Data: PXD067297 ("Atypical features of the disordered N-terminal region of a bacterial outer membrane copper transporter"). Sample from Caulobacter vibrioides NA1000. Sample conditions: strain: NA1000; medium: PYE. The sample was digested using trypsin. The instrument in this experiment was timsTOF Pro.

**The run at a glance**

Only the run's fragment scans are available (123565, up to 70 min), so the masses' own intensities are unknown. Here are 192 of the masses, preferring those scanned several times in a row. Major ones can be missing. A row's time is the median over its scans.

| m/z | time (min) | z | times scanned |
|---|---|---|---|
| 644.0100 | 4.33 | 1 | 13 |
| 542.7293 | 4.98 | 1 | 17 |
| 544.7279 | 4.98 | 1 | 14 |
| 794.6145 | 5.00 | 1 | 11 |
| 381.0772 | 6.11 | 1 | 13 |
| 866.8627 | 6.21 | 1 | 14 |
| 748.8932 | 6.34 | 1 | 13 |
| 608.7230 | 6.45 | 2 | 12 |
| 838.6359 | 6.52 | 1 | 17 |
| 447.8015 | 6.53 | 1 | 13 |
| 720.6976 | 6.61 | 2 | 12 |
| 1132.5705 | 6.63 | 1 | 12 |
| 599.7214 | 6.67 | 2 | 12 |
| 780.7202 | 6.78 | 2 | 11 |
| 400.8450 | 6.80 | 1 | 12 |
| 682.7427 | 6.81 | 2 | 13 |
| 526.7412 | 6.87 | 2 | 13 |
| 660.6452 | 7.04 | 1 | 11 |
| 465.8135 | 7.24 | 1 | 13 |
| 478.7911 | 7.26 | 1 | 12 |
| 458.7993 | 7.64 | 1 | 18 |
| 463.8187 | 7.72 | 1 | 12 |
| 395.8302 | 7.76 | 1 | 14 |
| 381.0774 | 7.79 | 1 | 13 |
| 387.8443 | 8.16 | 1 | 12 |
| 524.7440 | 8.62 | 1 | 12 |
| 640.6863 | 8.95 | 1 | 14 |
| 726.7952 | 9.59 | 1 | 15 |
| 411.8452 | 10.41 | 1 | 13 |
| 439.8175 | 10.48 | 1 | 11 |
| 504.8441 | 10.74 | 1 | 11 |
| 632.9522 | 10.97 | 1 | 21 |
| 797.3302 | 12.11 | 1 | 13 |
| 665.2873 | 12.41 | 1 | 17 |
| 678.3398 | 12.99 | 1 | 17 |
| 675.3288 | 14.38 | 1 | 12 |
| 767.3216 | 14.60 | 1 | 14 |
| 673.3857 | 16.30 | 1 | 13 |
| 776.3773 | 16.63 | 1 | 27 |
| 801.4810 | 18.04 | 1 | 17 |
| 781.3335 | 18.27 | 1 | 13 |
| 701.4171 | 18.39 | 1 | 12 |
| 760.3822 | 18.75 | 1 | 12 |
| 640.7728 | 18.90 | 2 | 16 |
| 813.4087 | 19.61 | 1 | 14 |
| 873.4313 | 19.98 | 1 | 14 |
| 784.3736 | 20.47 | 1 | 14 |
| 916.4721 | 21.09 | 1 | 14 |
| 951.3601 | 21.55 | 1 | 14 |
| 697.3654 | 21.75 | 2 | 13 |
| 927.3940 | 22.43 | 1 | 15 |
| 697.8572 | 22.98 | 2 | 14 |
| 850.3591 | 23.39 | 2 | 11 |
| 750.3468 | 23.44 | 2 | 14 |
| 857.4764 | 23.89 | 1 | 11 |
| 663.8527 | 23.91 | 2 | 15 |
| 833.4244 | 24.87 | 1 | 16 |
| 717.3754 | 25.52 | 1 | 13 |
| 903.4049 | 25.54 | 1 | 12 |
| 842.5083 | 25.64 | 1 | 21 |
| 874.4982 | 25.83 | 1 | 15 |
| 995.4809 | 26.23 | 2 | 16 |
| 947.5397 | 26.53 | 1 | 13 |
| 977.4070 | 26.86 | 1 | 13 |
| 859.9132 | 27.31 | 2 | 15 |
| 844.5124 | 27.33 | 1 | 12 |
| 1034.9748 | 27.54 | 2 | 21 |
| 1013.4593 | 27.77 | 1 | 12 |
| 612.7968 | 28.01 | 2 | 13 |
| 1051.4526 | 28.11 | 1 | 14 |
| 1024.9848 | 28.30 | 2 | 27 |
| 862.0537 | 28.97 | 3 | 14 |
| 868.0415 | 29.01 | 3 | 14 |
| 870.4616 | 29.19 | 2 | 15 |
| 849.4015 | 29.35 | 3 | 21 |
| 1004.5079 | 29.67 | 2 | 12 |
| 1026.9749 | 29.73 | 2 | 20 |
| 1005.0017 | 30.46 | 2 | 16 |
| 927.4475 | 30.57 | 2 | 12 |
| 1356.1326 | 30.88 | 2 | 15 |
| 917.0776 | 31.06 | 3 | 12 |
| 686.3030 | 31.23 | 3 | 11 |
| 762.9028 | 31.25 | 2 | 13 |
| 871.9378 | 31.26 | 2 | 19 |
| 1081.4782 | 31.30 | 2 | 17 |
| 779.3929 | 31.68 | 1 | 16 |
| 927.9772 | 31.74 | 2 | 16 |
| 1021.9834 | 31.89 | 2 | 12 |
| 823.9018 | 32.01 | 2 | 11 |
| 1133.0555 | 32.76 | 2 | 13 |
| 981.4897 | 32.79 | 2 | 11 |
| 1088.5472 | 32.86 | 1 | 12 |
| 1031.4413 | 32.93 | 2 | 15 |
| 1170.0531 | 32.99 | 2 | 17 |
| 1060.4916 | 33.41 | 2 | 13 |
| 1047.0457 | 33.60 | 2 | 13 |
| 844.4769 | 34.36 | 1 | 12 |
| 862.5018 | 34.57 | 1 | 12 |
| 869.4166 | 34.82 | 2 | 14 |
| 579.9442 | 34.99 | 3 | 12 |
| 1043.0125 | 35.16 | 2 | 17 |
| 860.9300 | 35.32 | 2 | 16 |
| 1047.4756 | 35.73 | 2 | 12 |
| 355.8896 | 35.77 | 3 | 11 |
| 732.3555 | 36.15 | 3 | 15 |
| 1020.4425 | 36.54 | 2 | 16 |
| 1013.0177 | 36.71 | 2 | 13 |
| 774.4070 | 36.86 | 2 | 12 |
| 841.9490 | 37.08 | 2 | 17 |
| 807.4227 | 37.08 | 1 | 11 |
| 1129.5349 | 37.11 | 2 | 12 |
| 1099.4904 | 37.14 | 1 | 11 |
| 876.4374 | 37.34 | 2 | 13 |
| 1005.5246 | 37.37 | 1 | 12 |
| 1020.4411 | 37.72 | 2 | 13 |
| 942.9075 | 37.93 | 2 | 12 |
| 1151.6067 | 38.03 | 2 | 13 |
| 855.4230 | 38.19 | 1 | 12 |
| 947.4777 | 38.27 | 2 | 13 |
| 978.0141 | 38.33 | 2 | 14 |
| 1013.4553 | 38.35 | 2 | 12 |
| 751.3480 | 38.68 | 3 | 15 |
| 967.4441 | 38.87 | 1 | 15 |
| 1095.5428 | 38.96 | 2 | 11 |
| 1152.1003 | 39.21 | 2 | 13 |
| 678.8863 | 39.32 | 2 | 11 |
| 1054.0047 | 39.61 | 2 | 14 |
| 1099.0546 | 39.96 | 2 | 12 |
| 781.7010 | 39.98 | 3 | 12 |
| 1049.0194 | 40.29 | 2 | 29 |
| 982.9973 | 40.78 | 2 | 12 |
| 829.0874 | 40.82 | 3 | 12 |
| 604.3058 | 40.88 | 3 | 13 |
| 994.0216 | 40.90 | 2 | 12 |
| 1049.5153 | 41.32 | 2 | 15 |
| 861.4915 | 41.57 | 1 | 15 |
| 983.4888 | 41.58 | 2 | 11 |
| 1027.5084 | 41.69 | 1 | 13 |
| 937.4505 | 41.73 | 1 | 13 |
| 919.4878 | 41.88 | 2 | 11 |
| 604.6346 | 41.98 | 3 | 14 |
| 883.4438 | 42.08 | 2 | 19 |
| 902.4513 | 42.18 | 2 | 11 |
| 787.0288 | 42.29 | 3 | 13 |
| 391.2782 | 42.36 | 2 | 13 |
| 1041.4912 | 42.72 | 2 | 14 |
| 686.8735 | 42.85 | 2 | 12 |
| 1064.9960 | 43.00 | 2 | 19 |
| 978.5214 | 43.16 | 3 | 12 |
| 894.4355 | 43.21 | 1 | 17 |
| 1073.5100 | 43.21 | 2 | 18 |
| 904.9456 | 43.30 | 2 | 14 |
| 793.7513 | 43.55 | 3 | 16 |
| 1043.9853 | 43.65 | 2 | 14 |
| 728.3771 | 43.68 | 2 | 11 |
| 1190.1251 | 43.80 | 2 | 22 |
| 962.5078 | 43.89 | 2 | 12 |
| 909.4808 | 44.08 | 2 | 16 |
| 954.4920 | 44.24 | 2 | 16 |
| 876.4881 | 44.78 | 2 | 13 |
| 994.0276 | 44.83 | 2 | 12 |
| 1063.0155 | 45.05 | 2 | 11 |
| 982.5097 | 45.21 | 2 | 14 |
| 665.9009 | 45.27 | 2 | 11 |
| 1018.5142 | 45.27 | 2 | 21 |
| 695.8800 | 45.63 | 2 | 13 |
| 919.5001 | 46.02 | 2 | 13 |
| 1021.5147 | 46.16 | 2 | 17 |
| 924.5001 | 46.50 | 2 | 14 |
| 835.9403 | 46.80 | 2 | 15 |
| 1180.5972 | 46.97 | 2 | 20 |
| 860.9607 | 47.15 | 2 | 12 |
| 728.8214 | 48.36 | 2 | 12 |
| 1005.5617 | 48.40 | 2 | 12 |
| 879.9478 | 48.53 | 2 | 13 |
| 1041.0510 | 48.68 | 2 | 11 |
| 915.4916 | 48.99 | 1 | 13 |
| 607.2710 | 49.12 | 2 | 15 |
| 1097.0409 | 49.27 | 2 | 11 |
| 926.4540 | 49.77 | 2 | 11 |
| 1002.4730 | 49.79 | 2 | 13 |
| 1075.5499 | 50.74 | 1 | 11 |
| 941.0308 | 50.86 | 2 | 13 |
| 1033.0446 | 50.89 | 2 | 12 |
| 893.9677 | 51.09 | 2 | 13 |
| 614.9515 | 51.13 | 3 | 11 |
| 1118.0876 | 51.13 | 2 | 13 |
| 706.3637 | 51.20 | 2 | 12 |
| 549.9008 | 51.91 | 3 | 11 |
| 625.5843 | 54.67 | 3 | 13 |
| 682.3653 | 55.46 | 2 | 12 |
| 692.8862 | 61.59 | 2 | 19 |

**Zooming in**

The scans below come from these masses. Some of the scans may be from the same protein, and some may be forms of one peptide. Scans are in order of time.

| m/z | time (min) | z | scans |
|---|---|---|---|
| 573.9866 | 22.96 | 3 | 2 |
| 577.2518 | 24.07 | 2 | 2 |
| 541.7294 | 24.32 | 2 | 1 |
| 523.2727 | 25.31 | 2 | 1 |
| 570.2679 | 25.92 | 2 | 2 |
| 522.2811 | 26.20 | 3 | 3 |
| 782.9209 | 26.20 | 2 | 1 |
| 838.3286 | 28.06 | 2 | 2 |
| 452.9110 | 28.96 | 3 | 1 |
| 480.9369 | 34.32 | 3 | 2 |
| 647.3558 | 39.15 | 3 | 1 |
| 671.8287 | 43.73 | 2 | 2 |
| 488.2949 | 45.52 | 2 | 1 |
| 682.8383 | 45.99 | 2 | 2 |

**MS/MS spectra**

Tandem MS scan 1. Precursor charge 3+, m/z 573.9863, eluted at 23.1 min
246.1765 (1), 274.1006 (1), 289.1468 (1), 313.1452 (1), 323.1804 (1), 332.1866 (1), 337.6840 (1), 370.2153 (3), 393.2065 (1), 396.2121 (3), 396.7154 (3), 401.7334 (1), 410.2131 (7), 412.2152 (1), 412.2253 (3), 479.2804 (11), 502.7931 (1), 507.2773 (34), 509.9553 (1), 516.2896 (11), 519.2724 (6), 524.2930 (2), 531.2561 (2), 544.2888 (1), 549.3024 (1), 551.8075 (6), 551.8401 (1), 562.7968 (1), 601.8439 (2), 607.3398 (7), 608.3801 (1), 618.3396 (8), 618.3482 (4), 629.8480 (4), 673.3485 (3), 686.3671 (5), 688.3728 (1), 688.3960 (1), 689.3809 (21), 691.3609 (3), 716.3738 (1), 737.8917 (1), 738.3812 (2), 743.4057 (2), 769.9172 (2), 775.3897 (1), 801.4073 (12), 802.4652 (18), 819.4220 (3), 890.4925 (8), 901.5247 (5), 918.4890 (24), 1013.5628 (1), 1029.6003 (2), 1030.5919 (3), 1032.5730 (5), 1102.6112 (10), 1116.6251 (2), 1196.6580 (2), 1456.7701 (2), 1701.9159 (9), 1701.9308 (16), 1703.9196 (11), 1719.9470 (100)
Best candidate: RVNHPSQVLAVGDTVK - high
Source protein: 30S ribosomal protein S1 (CCNA_03702, A0A0H3CCW5)
Ion assignments: precursor = 1719.9470, b4 = 507.2773, b8 = 918.4890, y7 = 689.3809, y8 = 802.4652, b7-H2O = 801.4073, a4 = 479.2804, b9(2+) = 516.2896, b10 = 1102.6112, a8 = 890.4925, b7(2+) = 410.2131, y12(2+) = 607.3398, y5 = 519.2724, b10(2+) = 551.8075, y9 = 901.5247, b12(2+) = 629.8480, y6 = 618.3482, b6 = 691.3609, b6-H2O = 673.3485, b7 = 819.4220, b3 = 370.2153, y12-NH3 = 1196.6580, b14-H2O = 1456.7701, y10 = 1029.6003, y11 = 1116.6251, PSQV internal = 412.2152, b14(2+) = 737.8917, b9-H2O = 1013.5628, GDT internal = 274.1006, y2 = 246.1765, y8(2+) = 401.7334

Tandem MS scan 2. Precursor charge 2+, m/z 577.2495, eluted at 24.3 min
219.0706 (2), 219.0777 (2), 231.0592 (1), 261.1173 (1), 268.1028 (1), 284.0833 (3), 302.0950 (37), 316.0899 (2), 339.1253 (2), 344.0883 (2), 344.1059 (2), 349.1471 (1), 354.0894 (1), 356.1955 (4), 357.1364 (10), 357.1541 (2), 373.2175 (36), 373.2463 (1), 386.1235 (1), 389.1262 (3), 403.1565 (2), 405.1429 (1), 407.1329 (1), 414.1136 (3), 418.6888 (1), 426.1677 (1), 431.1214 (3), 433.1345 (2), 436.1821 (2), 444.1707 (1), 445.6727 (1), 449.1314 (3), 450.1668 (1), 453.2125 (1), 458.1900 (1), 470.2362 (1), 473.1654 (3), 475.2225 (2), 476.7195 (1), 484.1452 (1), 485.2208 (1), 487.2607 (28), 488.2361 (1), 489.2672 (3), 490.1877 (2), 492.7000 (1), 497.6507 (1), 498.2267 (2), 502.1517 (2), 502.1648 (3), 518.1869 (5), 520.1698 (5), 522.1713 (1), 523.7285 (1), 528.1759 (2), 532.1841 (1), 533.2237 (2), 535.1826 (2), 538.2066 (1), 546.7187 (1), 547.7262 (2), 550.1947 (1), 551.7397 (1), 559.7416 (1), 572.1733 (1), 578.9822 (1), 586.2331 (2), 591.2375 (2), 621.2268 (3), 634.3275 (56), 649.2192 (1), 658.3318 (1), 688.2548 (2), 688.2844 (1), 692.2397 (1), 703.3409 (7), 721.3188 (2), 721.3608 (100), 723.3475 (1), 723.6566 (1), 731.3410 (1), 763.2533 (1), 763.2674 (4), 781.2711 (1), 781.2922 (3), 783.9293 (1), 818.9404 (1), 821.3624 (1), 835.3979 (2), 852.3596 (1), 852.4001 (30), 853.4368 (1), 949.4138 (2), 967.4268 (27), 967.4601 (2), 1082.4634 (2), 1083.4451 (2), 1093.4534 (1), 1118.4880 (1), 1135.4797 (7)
Best candidate: ADDMSFNPTR - high
Source protein: 30S ribosomal protein S1 (CCNA_03702, A0A0H3CCW5)
Ion assignments: y6 = 721.3608, y5 = 634.3275, b3 = 302.0950, y3 = 373.2175, y7 = 852.4001, y4 = 487.2607, y8 = 967.4268, b5 = 520.1698, y3-NH3 = 356.1955, b7-H2O = 763.2674, b3-H2O = 284.0833, DDMS internal = 449.1314, b4 = 433.1345, y8-H2O = 949.4138, y9 = 1082.4634, MS internal = 219.0777, DD internal = 231.0592, b6-H2O = 649.2192, y4-NH3 = 470.2362, SFN internal = 349.1471, a4 = 405.1429

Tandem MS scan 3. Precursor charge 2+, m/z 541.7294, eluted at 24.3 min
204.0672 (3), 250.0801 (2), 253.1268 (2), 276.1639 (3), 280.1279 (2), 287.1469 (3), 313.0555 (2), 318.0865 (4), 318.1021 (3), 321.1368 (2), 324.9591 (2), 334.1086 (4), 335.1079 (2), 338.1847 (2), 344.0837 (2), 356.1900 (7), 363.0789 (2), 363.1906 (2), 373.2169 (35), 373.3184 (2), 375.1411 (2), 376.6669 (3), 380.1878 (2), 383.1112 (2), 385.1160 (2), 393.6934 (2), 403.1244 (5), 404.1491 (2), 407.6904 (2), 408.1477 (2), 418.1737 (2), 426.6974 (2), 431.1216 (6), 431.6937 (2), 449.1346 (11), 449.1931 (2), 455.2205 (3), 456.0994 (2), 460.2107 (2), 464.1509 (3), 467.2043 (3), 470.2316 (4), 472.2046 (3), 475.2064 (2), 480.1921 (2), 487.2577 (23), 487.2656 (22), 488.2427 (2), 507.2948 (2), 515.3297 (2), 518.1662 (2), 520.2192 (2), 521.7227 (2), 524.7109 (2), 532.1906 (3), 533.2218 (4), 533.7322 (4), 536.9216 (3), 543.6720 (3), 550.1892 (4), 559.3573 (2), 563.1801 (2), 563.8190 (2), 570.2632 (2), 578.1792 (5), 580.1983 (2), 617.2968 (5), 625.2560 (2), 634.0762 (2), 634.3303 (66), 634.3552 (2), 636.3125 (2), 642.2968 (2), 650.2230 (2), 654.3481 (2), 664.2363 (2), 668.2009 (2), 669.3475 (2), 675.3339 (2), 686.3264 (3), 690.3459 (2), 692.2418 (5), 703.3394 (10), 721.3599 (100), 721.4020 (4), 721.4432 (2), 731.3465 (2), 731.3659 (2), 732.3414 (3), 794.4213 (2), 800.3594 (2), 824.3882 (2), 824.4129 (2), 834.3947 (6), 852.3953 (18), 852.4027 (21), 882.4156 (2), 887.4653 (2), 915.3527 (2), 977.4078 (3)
Against scan 2, this peptide measures about 71.04 Da lighter. The peaks in common include scan 2's y3, y4, y5, y6 and y7. Shifted by that mass: that scan's b5 to 449.1346 (b4 here).
Best candidate: DDMSFNPTR - high
Source protein: 30S ribosomal protein S1 (CCNA_03702, A0A0H3CCW5)
Ion assignments: y6 = 721.3599, y5 = 634.3303, y3 = 373.2169, y4 = 487.2656, y7 = 852.4027, b4 = 449.1346, y6-H2O = 703.3394, y3-NH3 = 356.1900, y7-H2O = 834.3947, b4-H2O = 431.1216, y5-NH3 = 617.2968, b6-H2O = 692.2418, precursor-NH3(2+) = 533.2218, a3 = 334.1086, y4-NH3 = 470.2316, y2 = 276.1639, y7(2+) = 426.6974, MSFN internal = 480.1921, y8-H2O(2+) = 475.2064

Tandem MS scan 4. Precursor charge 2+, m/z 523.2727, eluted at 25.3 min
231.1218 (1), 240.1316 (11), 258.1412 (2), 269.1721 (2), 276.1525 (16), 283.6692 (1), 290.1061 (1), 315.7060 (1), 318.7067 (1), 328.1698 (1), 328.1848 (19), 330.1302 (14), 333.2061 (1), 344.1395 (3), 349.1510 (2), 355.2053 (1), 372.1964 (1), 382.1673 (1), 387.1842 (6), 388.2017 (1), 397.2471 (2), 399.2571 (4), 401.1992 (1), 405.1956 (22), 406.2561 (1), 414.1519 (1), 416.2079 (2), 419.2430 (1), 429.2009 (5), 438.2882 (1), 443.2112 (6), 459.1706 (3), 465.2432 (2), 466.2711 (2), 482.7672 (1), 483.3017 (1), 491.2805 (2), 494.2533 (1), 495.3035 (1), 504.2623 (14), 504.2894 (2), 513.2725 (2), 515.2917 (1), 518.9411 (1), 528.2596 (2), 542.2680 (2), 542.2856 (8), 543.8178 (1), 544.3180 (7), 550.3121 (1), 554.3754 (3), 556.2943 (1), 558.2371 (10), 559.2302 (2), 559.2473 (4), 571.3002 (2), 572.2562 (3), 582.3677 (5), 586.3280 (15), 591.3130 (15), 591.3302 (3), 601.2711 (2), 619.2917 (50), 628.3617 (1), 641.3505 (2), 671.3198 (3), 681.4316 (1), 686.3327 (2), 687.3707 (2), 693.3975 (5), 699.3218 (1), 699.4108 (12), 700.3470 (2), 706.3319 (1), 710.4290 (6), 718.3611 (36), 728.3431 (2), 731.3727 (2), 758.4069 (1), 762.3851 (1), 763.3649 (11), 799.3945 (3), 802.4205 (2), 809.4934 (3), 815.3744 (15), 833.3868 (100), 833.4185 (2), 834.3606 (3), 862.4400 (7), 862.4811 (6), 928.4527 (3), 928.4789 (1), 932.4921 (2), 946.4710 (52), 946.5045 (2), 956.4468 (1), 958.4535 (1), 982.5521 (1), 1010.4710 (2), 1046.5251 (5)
Best candidate: VLDVDVEKE - high
Source protein: 30S ribosomal protein S1 (CCNA_03702, A0A0H3CCW5)
Ion assignments: y7 = 833.3868, y8 = 946.4710, y5 = 619.2917, y6 = 718.3611, y3 = 405.1956, b3 = 328.1848, y2 = 276.1525, y7-H2O = 815.3744, DVD internal = 330.1302, y4 = 504.2623, b5 = 542.2856, y3-H2O = 387.1842, LDVD internal = 443.2112, y8-H2O = 928.4527, y5-H2O = 601.2711, y2-H2O = 258.1412, y6-H2O = 700.3470, b6 = 641.3505

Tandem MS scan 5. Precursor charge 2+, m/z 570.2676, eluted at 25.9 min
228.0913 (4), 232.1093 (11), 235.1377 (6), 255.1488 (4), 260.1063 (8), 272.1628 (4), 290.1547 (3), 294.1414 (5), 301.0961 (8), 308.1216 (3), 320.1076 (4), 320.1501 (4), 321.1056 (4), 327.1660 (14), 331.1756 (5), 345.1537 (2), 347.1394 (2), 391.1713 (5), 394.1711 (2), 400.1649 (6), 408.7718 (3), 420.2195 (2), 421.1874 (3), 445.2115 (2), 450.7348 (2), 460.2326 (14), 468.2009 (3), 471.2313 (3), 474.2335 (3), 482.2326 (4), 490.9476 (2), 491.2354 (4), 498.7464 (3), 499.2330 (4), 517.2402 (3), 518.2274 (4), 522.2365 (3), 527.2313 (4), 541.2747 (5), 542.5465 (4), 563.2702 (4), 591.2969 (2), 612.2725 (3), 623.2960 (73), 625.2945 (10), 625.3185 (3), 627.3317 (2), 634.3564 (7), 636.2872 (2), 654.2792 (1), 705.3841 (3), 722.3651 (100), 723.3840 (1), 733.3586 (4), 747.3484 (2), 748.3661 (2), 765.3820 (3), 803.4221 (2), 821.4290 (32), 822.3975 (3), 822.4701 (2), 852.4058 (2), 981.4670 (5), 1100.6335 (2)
Best candidate: ASC[Carbamidomethyl]VVYGMPR - high
Source protein: Protein-glutamate methylesterase/protein-glutamine glutaminase 1 (cheB1, O87717)
Ion assignments: y6 = 722.3651, y5 = 623.2960, y7 = 821.4290, y4 = 460.2326, C[Carbamidomethyl]V-CO internal = 232.1093, b3-H2O = 301.0961, C[Carbamidomethyl]V internal = 260.1063, b4-H2O = 400.1649, y8 = 981.4670, y8(2+) = 491.2354, b5-H2O = 499.2330, b5 = 517.2402, C[Carbamidomethyl]VVY internal = 522.2365, SC[Carbamidomethyl]V internal = 347.1394

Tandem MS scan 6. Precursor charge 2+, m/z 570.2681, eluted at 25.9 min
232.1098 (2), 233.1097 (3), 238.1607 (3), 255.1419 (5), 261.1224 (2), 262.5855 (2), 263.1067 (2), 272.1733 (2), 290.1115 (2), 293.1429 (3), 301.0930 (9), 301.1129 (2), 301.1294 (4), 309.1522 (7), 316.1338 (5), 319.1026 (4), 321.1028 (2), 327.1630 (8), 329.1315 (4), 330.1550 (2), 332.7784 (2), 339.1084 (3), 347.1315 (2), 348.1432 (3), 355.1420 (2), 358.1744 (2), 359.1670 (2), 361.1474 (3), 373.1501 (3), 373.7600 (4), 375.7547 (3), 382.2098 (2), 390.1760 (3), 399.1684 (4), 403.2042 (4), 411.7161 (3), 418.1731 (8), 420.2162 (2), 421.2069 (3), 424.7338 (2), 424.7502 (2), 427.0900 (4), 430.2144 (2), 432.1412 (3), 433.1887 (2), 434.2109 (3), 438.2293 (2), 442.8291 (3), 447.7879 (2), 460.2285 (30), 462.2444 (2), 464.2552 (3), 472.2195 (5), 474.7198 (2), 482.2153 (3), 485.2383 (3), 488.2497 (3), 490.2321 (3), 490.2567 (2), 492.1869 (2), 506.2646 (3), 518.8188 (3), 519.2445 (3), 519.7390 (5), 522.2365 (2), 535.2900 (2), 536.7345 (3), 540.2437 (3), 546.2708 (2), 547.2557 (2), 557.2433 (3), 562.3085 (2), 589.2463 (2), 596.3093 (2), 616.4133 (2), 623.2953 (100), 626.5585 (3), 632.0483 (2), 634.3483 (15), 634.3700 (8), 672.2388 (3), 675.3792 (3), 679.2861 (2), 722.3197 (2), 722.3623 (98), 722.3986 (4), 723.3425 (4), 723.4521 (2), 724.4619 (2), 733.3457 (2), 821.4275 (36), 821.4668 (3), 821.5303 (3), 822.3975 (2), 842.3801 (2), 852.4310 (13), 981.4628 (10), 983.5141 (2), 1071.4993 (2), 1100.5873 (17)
Same precursor as scan 5 and at about the same time. Recurring here: that scan's y4, y5, y6, y7 and y8.
Best candidate: ASC[Carbamidomethyl]VVYGMPR - high
Source protein: Protein-glutamate methylesterase/protein-glutamine glutaminase 1 (cheB1, O87717)
Ion assignments: y5 = 623.2953, y6 = 722.3623, y7 = 821.4275, y4 = 460.2285, y8 = 981.4628, b3-H2O = 301.0930, b4 = 418.1731, y2-NH3 = 255.1419, b3 = 319.1026, y3 = 403.2042, a4 = 390.1760, C[Carbamidomethyl]VVY internal = 522.2365, y2 = 272.1733

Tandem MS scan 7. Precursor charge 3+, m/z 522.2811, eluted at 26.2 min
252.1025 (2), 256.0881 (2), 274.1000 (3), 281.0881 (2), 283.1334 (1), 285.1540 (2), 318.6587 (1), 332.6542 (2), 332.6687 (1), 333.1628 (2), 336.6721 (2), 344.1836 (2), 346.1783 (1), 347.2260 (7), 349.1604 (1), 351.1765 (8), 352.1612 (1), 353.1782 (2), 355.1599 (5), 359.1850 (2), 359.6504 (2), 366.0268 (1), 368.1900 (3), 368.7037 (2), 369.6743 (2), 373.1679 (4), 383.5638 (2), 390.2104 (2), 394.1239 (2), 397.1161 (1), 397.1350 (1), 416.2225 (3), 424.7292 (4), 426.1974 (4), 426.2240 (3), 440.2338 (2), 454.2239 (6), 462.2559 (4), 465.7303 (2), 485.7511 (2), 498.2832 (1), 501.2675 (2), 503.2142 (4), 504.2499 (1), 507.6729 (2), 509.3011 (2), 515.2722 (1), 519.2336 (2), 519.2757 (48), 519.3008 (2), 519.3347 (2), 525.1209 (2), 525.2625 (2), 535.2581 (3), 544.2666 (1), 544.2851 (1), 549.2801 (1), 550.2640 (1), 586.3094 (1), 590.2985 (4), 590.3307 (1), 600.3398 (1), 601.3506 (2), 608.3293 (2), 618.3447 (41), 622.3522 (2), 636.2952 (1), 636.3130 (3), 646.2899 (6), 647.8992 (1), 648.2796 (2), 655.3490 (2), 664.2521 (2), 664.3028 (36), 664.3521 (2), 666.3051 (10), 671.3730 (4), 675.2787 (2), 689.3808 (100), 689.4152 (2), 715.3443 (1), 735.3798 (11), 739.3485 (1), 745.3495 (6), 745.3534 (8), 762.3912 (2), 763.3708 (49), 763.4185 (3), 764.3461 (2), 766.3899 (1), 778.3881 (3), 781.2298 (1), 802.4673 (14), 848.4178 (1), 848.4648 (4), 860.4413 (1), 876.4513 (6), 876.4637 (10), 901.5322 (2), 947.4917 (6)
Relative to scan 1, the neutral mass is about 155.12 Da lighter. Recurring here: that scan's y5, y6, y7, y8 and y9. Moved by the same mass, divided by the ion's charge: that scan's b7 to 664.3028 (b6 here), b7(2+) to 332.6542 (b6(2+) here), b8 to 763.3708 (b7 here), b10 to 947.4917 (b9 here).
Best candidate: VNHPSQ[Deamidated]VLAVGDTVK - fairly high
Source protein: 30S ribosomal protein S1 (CCNA_03702, A0A0H3CCW5)
Ion assignments: y7 = 689.3808, b7 = 763.3708, y5 = 519.2757, y6 = 618.3447, b6 = 664.3028, y8 = 802.4673, a7 = 735.3798, b7-H2O = 745.3534, b3 = 351.1765, y3 = 347.2260, b9 = 947.4917, b8 = 876.4513, b6-H2O = 646.2899, y7-H2O = 671.3730, y4 = 462.2559, VGDT internal = 373.1679, a8 = 848.4648, GDT internal = 274.1000, b5 = 535.2581, y5-H2O = 501.2675, y9 = 901.5322, b6(2+) = 332.6542, b3-H2O = 333.1628, NHP internal = 349.1604, b10-NH3(2+) = 515.2722

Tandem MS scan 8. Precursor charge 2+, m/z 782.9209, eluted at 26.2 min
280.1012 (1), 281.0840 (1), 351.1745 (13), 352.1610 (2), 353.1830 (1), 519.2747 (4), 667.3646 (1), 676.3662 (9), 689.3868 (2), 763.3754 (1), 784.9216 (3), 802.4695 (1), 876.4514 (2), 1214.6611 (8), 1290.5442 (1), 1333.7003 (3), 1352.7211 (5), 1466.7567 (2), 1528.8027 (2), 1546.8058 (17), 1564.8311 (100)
Same neutral mass as scan 7, at another charge and at about the same time. The peaks in common include scan 7's b3, b7, b8, y5, y7 and y8.
Best candidate: VNHPSQ[Deamidated]VLAVGDTVK - fairly high
Source protein: 30S ribosomal protein S1 (CCNA_03702, A0A0H3CCW5)
Ion assignments: precursor = 1564.8311, b3 = 351.1745, y13(2+) = 676.3662, y12 = 1214.6611, y5 = 519.2747, y13-H2O = 1333.7003, b8 = 876.4514, y7 = 689.3868, b7 = 763.3754, y13-H2O(2+) = 667.3646, y8 = 802.4695

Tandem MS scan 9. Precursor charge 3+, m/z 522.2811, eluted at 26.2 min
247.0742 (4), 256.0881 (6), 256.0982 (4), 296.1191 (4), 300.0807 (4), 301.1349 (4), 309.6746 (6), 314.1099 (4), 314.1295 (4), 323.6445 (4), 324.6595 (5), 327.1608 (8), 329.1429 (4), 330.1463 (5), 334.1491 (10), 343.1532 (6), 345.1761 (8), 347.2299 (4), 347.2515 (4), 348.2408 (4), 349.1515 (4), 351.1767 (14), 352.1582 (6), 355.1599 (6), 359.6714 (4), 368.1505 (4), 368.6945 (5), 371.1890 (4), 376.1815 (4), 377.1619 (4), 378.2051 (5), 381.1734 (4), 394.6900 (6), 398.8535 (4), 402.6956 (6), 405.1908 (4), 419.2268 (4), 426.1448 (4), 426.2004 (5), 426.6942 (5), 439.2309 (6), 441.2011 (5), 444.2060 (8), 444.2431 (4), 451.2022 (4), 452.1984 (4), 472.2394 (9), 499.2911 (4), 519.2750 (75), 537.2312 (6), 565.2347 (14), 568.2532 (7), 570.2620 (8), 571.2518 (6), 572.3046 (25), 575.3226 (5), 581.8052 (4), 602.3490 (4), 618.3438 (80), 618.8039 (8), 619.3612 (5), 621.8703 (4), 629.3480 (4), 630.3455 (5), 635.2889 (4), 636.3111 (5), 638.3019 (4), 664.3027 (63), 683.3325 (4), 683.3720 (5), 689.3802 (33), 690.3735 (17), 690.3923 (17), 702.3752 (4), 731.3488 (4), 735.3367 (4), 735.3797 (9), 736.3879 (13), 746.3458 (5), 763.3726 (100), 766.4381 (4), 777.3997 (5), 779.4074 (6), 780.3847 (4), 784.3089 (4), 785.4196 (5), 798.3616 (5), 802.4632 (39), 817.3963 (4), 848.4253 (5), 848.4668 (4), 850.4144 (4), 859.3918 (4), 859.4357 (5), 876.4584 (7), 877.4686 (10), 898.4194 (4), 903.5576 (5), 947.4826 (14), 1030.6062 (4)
Same precursor as scan 7 and at about the same time. The peaks in common include that scan's b7, b8, b9, y3, y5, y6, y7 and y8.
Best candidate: VNHPSQ[Deamidated]VLAVGDTVK - medium; or VN[Deamidated]HPSQVLAVGDTVK - very low
The fragments leave the site open.
Source protein: 30S ribosomal protein S1 (CCNA_03702, A0A0H3CCW5)
Ion assignments for the leading candidate: b7 = 763.3726, y6 = 618.3438, y5 = 519.2750, b6 = 664.3027, y8 = 802.4632, y7 = 689.3802, b3 = 351.1767, b9 = 947.4826, b3-NH3 = 334.1491, a7 = 735.3797, b8 = 876.4584, y6(2+) = 309.6746, b7-NH3 = 746.3458, a6 = 636.3111, b8-NH3 = 859.4357, y3 = 347.2299, y4-H2O = 444.2431

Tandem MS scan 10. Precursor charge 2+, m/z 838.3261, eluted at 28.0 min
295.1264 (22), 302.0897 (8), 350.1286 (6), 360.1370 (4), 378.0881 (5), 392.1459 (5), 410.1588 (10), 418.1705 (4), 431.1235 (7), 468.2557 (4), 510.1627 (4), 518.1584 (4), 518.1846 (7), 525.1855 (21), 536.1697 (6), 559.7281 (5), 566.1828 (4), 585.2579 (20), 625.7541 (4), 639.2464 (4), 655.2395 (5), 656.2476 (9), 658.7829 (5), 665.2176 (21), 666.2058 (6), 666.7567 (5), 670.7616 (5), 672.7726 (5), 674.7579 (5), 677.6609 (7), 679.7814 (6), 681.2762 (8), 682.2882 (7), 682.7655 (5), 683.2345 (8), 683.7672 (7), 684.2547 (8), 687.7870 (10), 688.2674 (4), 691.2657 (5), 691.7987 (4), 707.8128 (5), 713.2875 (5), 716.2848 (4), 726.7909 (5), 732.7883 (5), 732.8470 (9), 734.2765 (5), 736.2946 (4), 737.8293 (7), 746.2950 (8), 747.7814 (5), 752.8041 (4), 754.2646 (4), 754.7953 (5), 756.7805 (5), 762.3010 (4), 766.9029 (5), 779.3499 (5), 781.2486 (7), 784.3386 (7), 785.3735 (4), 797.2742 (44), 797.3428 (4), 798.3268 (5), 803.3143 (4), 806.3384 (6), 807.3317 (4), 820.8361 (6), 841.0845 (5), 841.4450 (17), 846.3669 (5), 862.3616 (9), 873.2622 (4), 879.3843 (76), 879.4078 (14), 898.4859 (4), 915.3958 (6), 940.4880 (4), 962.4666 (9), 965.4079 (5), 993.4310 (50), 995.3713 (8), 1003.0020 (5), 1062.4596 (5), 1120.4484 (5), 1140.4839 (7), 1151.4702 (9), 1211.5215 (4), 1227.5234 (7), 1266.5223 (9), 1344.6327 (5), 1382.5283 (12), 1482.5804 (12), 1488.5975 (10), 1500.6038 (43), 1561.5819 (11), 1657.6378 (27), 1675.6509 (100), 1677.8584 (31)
Best candidate: ADDM[Oxidation]SFNPTRDDFE - high
Source protein: 30S ribosomal protein S1 (CCNA_03702, A0A0H3CCW5)
Ion assignments: precursor = 1675.6509, y7 = 879.3843, y8 = 993.4310, b7 = 797.2742, y2 = 295.1264, y4 = 525.1855, b6-H2O = 665.2176, PTRDD internal = 585.2579, y3 = 410.1588, y11(2+) = 687.7870, b10 = 1151.4702, y7-NH3 = 862.3616, b11 = 1266.5223, b6 = 683.2345, b9 = 995.3713, y5 = 681.2762, y10 = 1227.5234, b4-H2O = 431.1235, y9 = 1140.4839, b5 = 536.1697, b12-NH3(2+) = 682.7655, y3-H2O = 392.1459, a6 = 655.2395, b12(2+) = 691.2657, y12-H2O(2+) = 736.2946, b5-H2O = 518.1584

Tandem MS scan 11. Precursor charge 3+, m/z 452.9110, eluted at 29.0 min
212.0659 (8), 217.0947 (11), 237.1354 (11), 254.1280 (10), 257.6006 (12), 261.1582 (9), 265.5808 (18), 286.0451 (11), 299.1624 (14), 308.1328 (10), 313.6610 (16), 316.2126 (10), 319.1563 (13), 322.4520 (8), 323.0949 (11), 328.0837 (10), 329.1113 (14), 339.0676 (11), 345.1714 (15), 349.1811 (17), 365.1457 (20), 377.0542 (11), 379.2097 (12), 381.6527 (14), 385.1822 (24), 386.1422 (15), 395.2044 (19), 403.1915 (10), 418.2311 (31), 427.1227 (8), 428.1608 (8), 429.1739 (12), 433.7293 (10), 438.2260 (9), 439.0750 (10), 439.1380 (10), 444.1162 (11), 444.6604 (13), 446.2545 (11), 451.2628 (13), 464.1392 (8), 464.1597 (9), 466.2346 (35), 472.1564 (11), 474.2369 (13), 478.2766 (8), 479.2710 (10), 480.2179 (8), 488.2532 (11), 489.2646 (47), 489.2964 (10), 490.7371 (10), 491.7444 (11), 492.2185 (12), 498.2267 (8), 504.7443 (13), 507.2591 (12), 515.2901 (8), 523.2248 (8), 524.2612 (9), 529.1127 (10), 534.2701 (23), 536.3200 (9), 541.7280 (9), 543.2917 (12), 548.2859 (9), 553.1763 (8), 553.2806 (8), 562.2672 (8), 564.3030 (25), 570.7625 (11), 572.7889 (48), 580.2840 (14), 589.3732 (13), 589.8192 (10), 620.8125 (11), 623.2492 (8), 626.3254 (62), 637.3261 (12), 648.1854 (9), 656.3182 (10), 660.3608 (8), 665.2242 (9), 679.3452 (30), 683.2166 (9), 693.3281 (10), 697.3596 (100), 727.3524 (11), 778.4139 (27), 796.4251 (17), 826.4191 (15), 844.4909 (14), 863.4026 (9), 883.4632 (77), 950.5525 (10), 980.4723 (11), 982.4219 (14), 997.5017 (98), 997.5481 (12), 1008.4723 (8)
Best candidate: VLFNSVAHAVGDK - high
Source protein: Protein-glutamate methylesterase/protein-glutamine glutaminase 1 (cheB1, O87717)
Ion assignments: y7 = 697.3596, y10 = 997.5017, y9 = 883.4632, y6 = 626.3254, y11(2+) = 572.7889, y5 = 489.2646, y4 = 418.2311, y7-H2O = 679.3452, y8-H2O = 778.4139, SVAH internal = 395.2044, y7(2+) = 349.1811, y8 = 796.4251, y6(2+) = 313.6610, y3 = 319.1563, b5-H2O = 543.2917, VAHA internal = 379.2097, y12-NH3(2+) = 620.8125, y10-NH3 = 980.4723, y9-NH3(2+) = 433.7293, y10-NH3(2+) = 490.7371, LF internal = 261.1582, b6 = 660.3608

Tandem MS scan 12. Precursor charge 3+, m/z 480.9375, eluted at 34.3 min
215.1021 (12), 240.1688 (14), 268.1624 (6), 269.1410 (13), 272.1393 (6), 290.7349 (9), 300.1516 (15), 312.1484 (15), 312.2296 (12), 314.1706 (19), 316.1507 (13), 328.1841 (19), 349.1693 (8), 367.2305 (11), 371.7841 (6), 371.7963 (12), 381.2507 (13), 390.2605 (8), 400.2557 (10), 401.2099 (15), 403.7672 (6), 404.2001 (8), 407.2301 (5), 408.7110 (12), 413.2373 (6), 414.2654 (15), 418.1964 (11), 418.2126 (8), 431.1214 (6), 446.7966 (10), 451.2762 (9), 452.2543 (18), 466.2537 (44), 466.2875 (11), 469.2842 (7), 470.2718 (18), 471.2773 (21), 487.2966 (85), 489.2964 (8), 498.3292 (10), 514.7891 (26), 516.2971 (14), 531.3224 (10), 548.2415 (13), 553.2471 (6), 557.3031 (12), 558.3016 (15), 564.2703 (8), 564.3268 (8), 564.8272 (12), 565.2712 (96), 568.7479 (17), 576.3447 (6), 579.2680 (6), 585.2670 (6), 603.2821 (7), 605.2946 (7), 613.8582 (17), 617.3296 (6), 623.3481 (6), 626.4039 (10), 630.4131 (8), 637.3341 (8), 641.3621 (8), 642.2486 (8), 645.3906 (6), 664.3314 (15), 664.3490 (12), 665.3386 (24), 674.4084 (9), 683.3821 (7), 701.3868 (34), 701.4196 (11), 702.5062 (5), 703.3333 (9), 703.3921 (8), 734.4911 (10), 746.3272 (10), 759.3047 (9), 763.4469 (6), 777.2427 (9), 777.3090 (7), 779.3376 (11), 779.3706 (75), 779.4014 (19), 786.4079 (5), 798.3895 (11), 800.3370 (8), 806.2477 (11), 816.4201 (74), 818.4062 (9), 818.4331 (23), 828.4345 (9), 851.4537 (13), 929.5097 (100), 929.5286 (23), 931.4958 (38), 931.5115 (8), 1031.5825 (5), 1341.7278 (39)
Best candidate: VDVVVLDVDPSKR - high
Source protein: 30S ribosomal protein S1 (CCNA_03702, A0A0H3CCW5)
Ion assignments: y8 = 929.5097, y4 = 487.2966, y7 = 816.4201, y12 = 1341.7278, y6 = 701.3868, y9(2+) = 514.7891, VLD internal = 328.1841, b3 = 314.1706, y4-NH3 = 470.2718, y11(2+) = 613.8582, y7(2+) = 408.7110, VVL internal = 312.2296, b2 = 215.1021, y10(2+) = 564.3268, y4-H2O = 469.2842, y6-H2O = 683.3821, b4 = 413.2373

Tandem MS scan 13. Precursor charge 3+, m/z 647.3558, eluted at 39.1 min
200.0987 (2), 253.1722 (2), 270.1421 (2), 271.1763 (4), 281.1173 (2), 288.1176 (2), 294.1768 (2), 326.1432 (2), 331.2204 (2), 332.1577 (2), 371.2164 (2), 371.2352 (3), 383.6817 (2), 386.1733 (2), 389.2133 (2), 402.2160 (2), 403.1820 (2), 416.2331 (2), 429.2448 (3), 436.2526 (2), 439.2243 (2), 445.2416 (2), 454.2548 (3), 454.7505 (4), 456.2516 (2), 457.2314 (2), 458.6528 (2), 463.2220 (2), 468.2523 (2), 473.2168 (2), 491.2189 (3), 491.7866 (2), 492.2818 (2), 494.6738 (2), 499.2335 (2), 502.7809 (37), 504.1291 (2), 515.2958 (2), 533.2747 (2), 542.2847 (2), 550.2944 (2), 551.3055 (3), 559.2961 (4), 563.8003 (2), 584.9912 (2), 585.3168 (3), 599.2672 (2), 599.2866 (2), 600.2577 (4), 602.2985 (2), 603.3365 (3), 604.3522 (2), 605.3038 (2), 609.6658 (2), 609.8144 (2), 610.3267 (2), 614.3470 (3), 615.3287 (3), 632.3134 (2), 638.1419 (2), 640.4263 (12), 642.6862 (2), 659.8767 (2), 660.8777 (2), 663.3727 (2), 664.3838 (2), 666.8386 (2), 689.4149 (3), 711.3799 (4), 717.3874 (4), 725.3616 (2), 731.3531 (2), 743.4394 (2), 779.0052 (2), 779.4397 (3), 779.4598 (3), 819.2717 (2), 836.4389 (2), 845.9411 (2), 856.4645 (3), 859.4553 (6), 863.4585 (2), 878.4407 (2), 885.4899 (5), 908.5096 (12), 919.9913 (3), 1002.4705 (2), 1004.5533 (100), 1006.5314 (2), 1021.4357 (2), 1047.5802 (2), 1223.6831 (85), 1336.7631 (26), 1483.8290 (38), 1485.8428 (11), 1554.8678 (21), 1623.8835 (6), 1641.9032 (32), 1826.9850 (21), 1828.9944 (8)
Best candidate: LGGASAFLPGSQVDIRPVR - high
Source protein: 30S ribosomal protein S1 (CCNA_03702, A0A0H3CCW5)
Ion assignments: y11 = 1223.6831, y13 = 1483.8290, y15 = 1641.9032, y12 = 1336.7631, y14 = 1554.8678, y18 = 1826.9850, y5 = 640.4263, y15-H2O = 1623.8835, y17(2+) = 885.4899, b8 = 717.3874, y3 = 371.2352, a6 = 429.2448, y11-H2O(2+) = 603.3365, b6 = 457.2314, y12-H2O(2+) = 659.8767, y18(3+) = 609.6658, b6-H2O = 439.2243, y8(2+) = 491.7866

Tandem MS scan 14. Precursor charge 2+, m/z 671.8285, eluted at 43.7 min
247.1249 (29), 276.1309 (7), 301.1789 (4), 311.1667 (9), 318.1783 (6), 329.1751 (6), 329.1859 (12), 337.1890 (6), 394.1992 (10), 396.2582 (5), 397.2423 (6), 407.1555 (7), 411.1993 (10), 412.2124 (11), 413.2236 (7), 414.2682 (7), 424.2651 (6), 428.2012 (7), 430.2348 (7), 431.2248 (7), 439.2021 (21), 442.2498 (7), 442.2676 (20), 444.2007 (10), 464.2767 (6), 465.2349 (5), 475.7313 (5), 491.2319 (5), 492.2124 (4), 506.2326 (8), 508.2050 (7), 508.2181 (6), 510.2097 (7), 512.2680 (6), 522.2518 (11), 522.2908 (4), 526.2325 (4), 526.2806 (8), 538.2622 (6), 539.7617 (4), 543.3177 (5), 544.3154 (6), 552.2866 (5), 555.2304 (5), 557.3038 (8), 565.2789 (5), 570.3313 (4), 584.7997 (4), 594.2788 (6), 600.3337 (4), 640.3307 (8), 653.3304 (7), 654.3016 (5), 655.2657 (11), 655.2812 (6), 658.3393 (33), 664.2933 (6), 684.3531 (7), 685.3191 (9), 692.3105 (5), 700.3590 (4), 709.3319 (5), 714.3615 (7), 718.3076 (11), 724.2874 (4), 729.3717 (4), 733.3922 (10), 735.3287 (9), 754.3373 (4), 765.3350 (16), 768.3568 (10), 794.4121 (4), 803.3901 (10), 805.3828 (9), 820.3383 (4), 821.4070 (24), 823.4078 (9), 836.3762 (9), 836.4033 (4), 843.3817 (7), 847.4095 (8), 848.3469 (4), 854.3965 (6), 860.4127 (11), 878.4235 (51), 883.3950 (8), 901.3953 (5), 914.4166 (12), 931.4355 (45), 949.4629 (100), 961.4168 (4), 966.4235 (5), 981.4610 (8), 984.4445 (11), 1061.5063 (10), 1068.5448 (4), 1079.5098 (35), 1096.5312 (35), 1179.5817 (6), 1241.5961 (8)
Best candidate: ITNITDYGAFVE - high
Source protein: 30S ribosomal protein S1 (CCNA_03702, A0A0H3CCW5)
Ion assignments: b9 = 949.4629, b8 = 878.4235, b9-H2O = 931.4355, b10-NH3 = 1079.5098, b10 = 1096.5312, b6 = 658.3393, y2 = 247.1249, b7 = 821.4070, b4 = 442.2676, b3 = 329.1859, y5 = 522.2518, b8-H2O = 860.4127, y3 = 394.1992, b7-H2O = 803.3901, y6 = 685.3191, b3-H2O = 311.1667, b6-H2O = 640.3307, y8-H2O = 883.3950, b5-NH3 = 526.2806, a4 = 414.2682, DYGA internal = 407.1555, y4 = 465.2349, b5 = 543.3177, y8 = 901.3953

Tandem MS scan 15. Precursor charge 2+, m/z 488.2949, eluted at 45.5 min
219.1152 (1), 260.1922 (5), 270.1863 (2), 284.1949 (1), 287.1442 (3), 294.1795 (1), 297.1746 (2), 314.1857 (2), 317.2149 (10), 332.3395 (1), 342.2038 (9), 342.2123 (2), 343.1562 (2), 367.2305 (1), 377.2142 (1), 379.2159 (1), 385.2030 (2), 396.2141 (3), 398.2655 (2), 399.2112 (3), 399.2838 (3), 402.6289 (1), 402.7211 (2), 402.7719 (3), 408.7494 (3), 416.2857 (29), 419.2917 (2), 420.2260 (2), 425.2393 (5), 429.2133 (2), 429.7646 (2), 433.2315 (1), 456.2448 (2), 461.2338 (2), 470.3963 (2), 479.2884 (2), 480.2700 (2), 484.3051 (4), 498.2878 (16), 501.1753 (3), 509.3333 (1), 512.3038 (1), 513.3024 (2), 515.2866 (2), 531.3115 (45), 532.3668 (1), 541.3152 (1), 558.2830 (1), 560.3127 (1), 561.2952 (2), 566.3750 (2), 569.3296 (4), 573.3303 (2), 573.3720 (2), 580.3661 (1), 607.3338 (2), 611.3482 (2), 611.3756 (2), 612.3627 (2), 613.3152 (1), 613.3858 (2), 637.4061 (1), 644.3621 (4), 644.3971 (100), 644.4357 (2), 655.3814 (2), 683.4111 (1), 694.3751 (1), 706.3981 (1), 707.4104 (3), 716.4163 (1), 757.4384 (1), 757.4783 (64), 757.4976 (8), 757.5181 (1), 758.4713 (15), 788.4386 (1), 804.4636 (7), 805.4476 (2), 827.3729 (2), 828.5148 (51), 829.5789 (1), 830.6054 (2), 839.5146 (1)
Best candidate: FAIIDVGLK - high
Source protein: 30S ribosomal protein S1 (CCNA_03702, A0A0H3CCW5)
Ion assignments: y6 = 644.3971, y7 = 757.4783, y8 = 828.5148, y5 = 531.3115, y4 = 416.2857, y3 = 317.2149, IID internal = 342.2038, y2 = 260.1922, y5-H2O = 513.3024, precursor-H2O(2+) = 479.2884, b3-H2O = 314.1857, b5 = 560.3127, b2 = 219.1152

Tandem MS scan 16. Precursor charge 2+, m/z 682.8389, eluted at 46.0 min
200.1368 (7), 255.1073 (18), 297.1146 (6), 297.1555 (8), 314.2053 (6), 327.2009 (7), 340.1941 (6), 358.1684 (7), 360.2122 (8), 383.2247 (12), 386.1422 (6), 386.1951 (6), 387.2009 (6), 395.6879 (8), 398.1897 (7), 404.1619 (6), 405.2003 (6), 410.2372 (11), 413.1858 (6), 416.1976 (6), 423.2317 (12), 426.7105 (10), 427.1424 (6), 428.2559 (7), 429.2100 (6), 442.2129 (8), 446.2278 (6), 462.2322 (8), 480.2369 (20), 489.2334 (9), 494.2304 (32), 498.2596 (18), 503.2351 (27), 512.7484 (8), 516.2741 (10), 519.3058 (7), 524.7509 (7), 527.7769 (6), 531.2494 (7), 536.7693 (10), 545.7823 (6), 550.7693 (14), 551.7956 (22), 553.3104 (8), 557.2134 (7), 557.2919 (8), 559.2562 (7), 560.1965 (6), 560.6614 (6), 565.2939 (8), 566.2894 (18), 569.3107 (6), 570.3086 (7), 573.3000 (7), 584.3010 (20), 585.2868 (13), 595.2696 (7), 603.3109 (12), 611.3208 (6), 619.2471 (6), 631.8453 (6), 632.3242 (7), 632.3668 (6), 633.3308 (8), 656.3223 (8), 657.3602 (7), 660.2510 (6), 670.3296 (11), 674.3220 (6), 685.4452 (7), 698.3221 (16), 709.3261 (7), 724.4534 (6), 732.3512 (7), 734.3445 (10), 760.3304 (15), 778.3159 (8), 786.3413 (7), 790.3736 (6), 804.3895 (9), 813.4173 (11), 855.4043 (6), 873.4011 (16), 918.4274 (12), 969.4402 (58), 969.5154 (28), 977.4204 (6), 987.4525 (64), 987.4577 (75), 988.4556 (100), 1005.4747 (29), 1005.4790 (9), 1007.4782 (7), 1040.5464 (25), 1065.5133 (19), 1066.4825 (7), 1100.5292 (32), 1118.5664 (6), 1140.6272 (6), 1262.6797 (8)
Best candidate: QVSLSSMGQSILD - high
Source protein: Protein-glutamate methylesterase/protein-glutamine glutaminase 1 (cheB1, O87717)
Ion assignments: b10-NH3 = 988.4556, b10-H2O = 987.4577, b11-H2O = 1100.5292, b10 = 1005.4747, b6-H2O = 584.3010, b5-NH3 = 498.2596, b6-NH3 = 585.2868, b9 = 918.4274, b4-H2O = 410.2372, b3-H2O = 297.1555, y3 = 360.2122, y5-H2O = 557.2919, y6 = 632.3242, b4 = 428.2559, a2 = 200.1368, precursor-NH3(2+) = 674.3220, b8 = 790.3736, b11 = 1118.5664, SMGQ internal = 404.1619, SIL internal = 314.2053

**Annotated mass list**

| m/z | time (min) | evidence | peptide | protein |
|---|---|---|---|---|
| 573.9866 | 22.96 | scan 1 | RVNHPSQVLAVGDTVK | 30S ribosomal protein S1 (A0A0H3CCW5) |
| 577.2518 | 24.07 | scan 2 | ADDMSFNPTR | 30S ribosomal protein S1 (A0A0H3CCW5) |
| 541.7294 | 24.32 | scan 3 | DDMSFNPTR | 30S ribosomal protein S1 (A0A0H3CCW5) |
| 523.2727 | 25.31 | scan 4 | VLDVDVEKE | 30S ribosomal protein S1 (A0A0H3CCW5) |
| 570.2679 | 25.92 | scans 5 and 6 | ASC[Carbamidomethyl]VVYGMPR | cheB1 |
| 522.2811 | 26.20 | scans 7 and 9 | VNHPSQ[Deamidated]VLAVGDTVK | 30S ribosomal protein S1 (A0A0H3CCW5) |
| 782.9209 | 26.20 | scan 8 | VNHPSQ[Deamidated]VLAVGDTVK | 30S ribosomal protein S1 (A0A0H3CCW5) |
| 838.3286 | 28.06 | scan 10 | ADDM[Oxidation]SFNPTRDDFE | 30S ribosomal protein S1 (A0A0H3CCW5) |
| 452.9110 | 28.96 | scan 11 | VLFNSVAHAVGDK | cheB1 |
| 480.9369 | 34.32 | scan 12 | VDVVVLDVDPSKR | 30S ribosomal protein S1 (A0A0H3CCW5) |
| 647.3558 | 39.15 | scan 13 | LGGASAFLPGSQVDIRPVR | 30S ribosomal protein S1 (A0A0H3CCW5) |
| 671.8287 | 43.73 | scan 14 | ITNITDYGAFVE | 30S ribosomal protein S1 (A0A0H3CCW5) |
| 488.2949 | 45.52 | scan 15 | FAIIDVGLK | 30S ribosomal protein S1 (A0A0H3CCW5) |
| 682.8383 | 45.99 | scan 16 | QVSLSSMGQSILD | cheB1 |

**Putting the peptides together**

- Scans 1, 2, 3, 4, 7, 8, 9, 10, 12, 13, 14 and 15: 10 peptides of 30S ribosomal protein S1 (CCNA_03702, A0A0H3CCW5). These scans cover residues 2-15, 44-52, 134-152, 237-252, 294-305, 338-350 and 429-437 of its 569 residues.
- Scans 5, 6, 11 and 16: 3 peptides of Protein-glutamate methylesterase/protein-glutamine glutaminase 1 (cheB1, O87717). These scans cover residues 261-273, 306-315 and 326-338 of its 344 residues.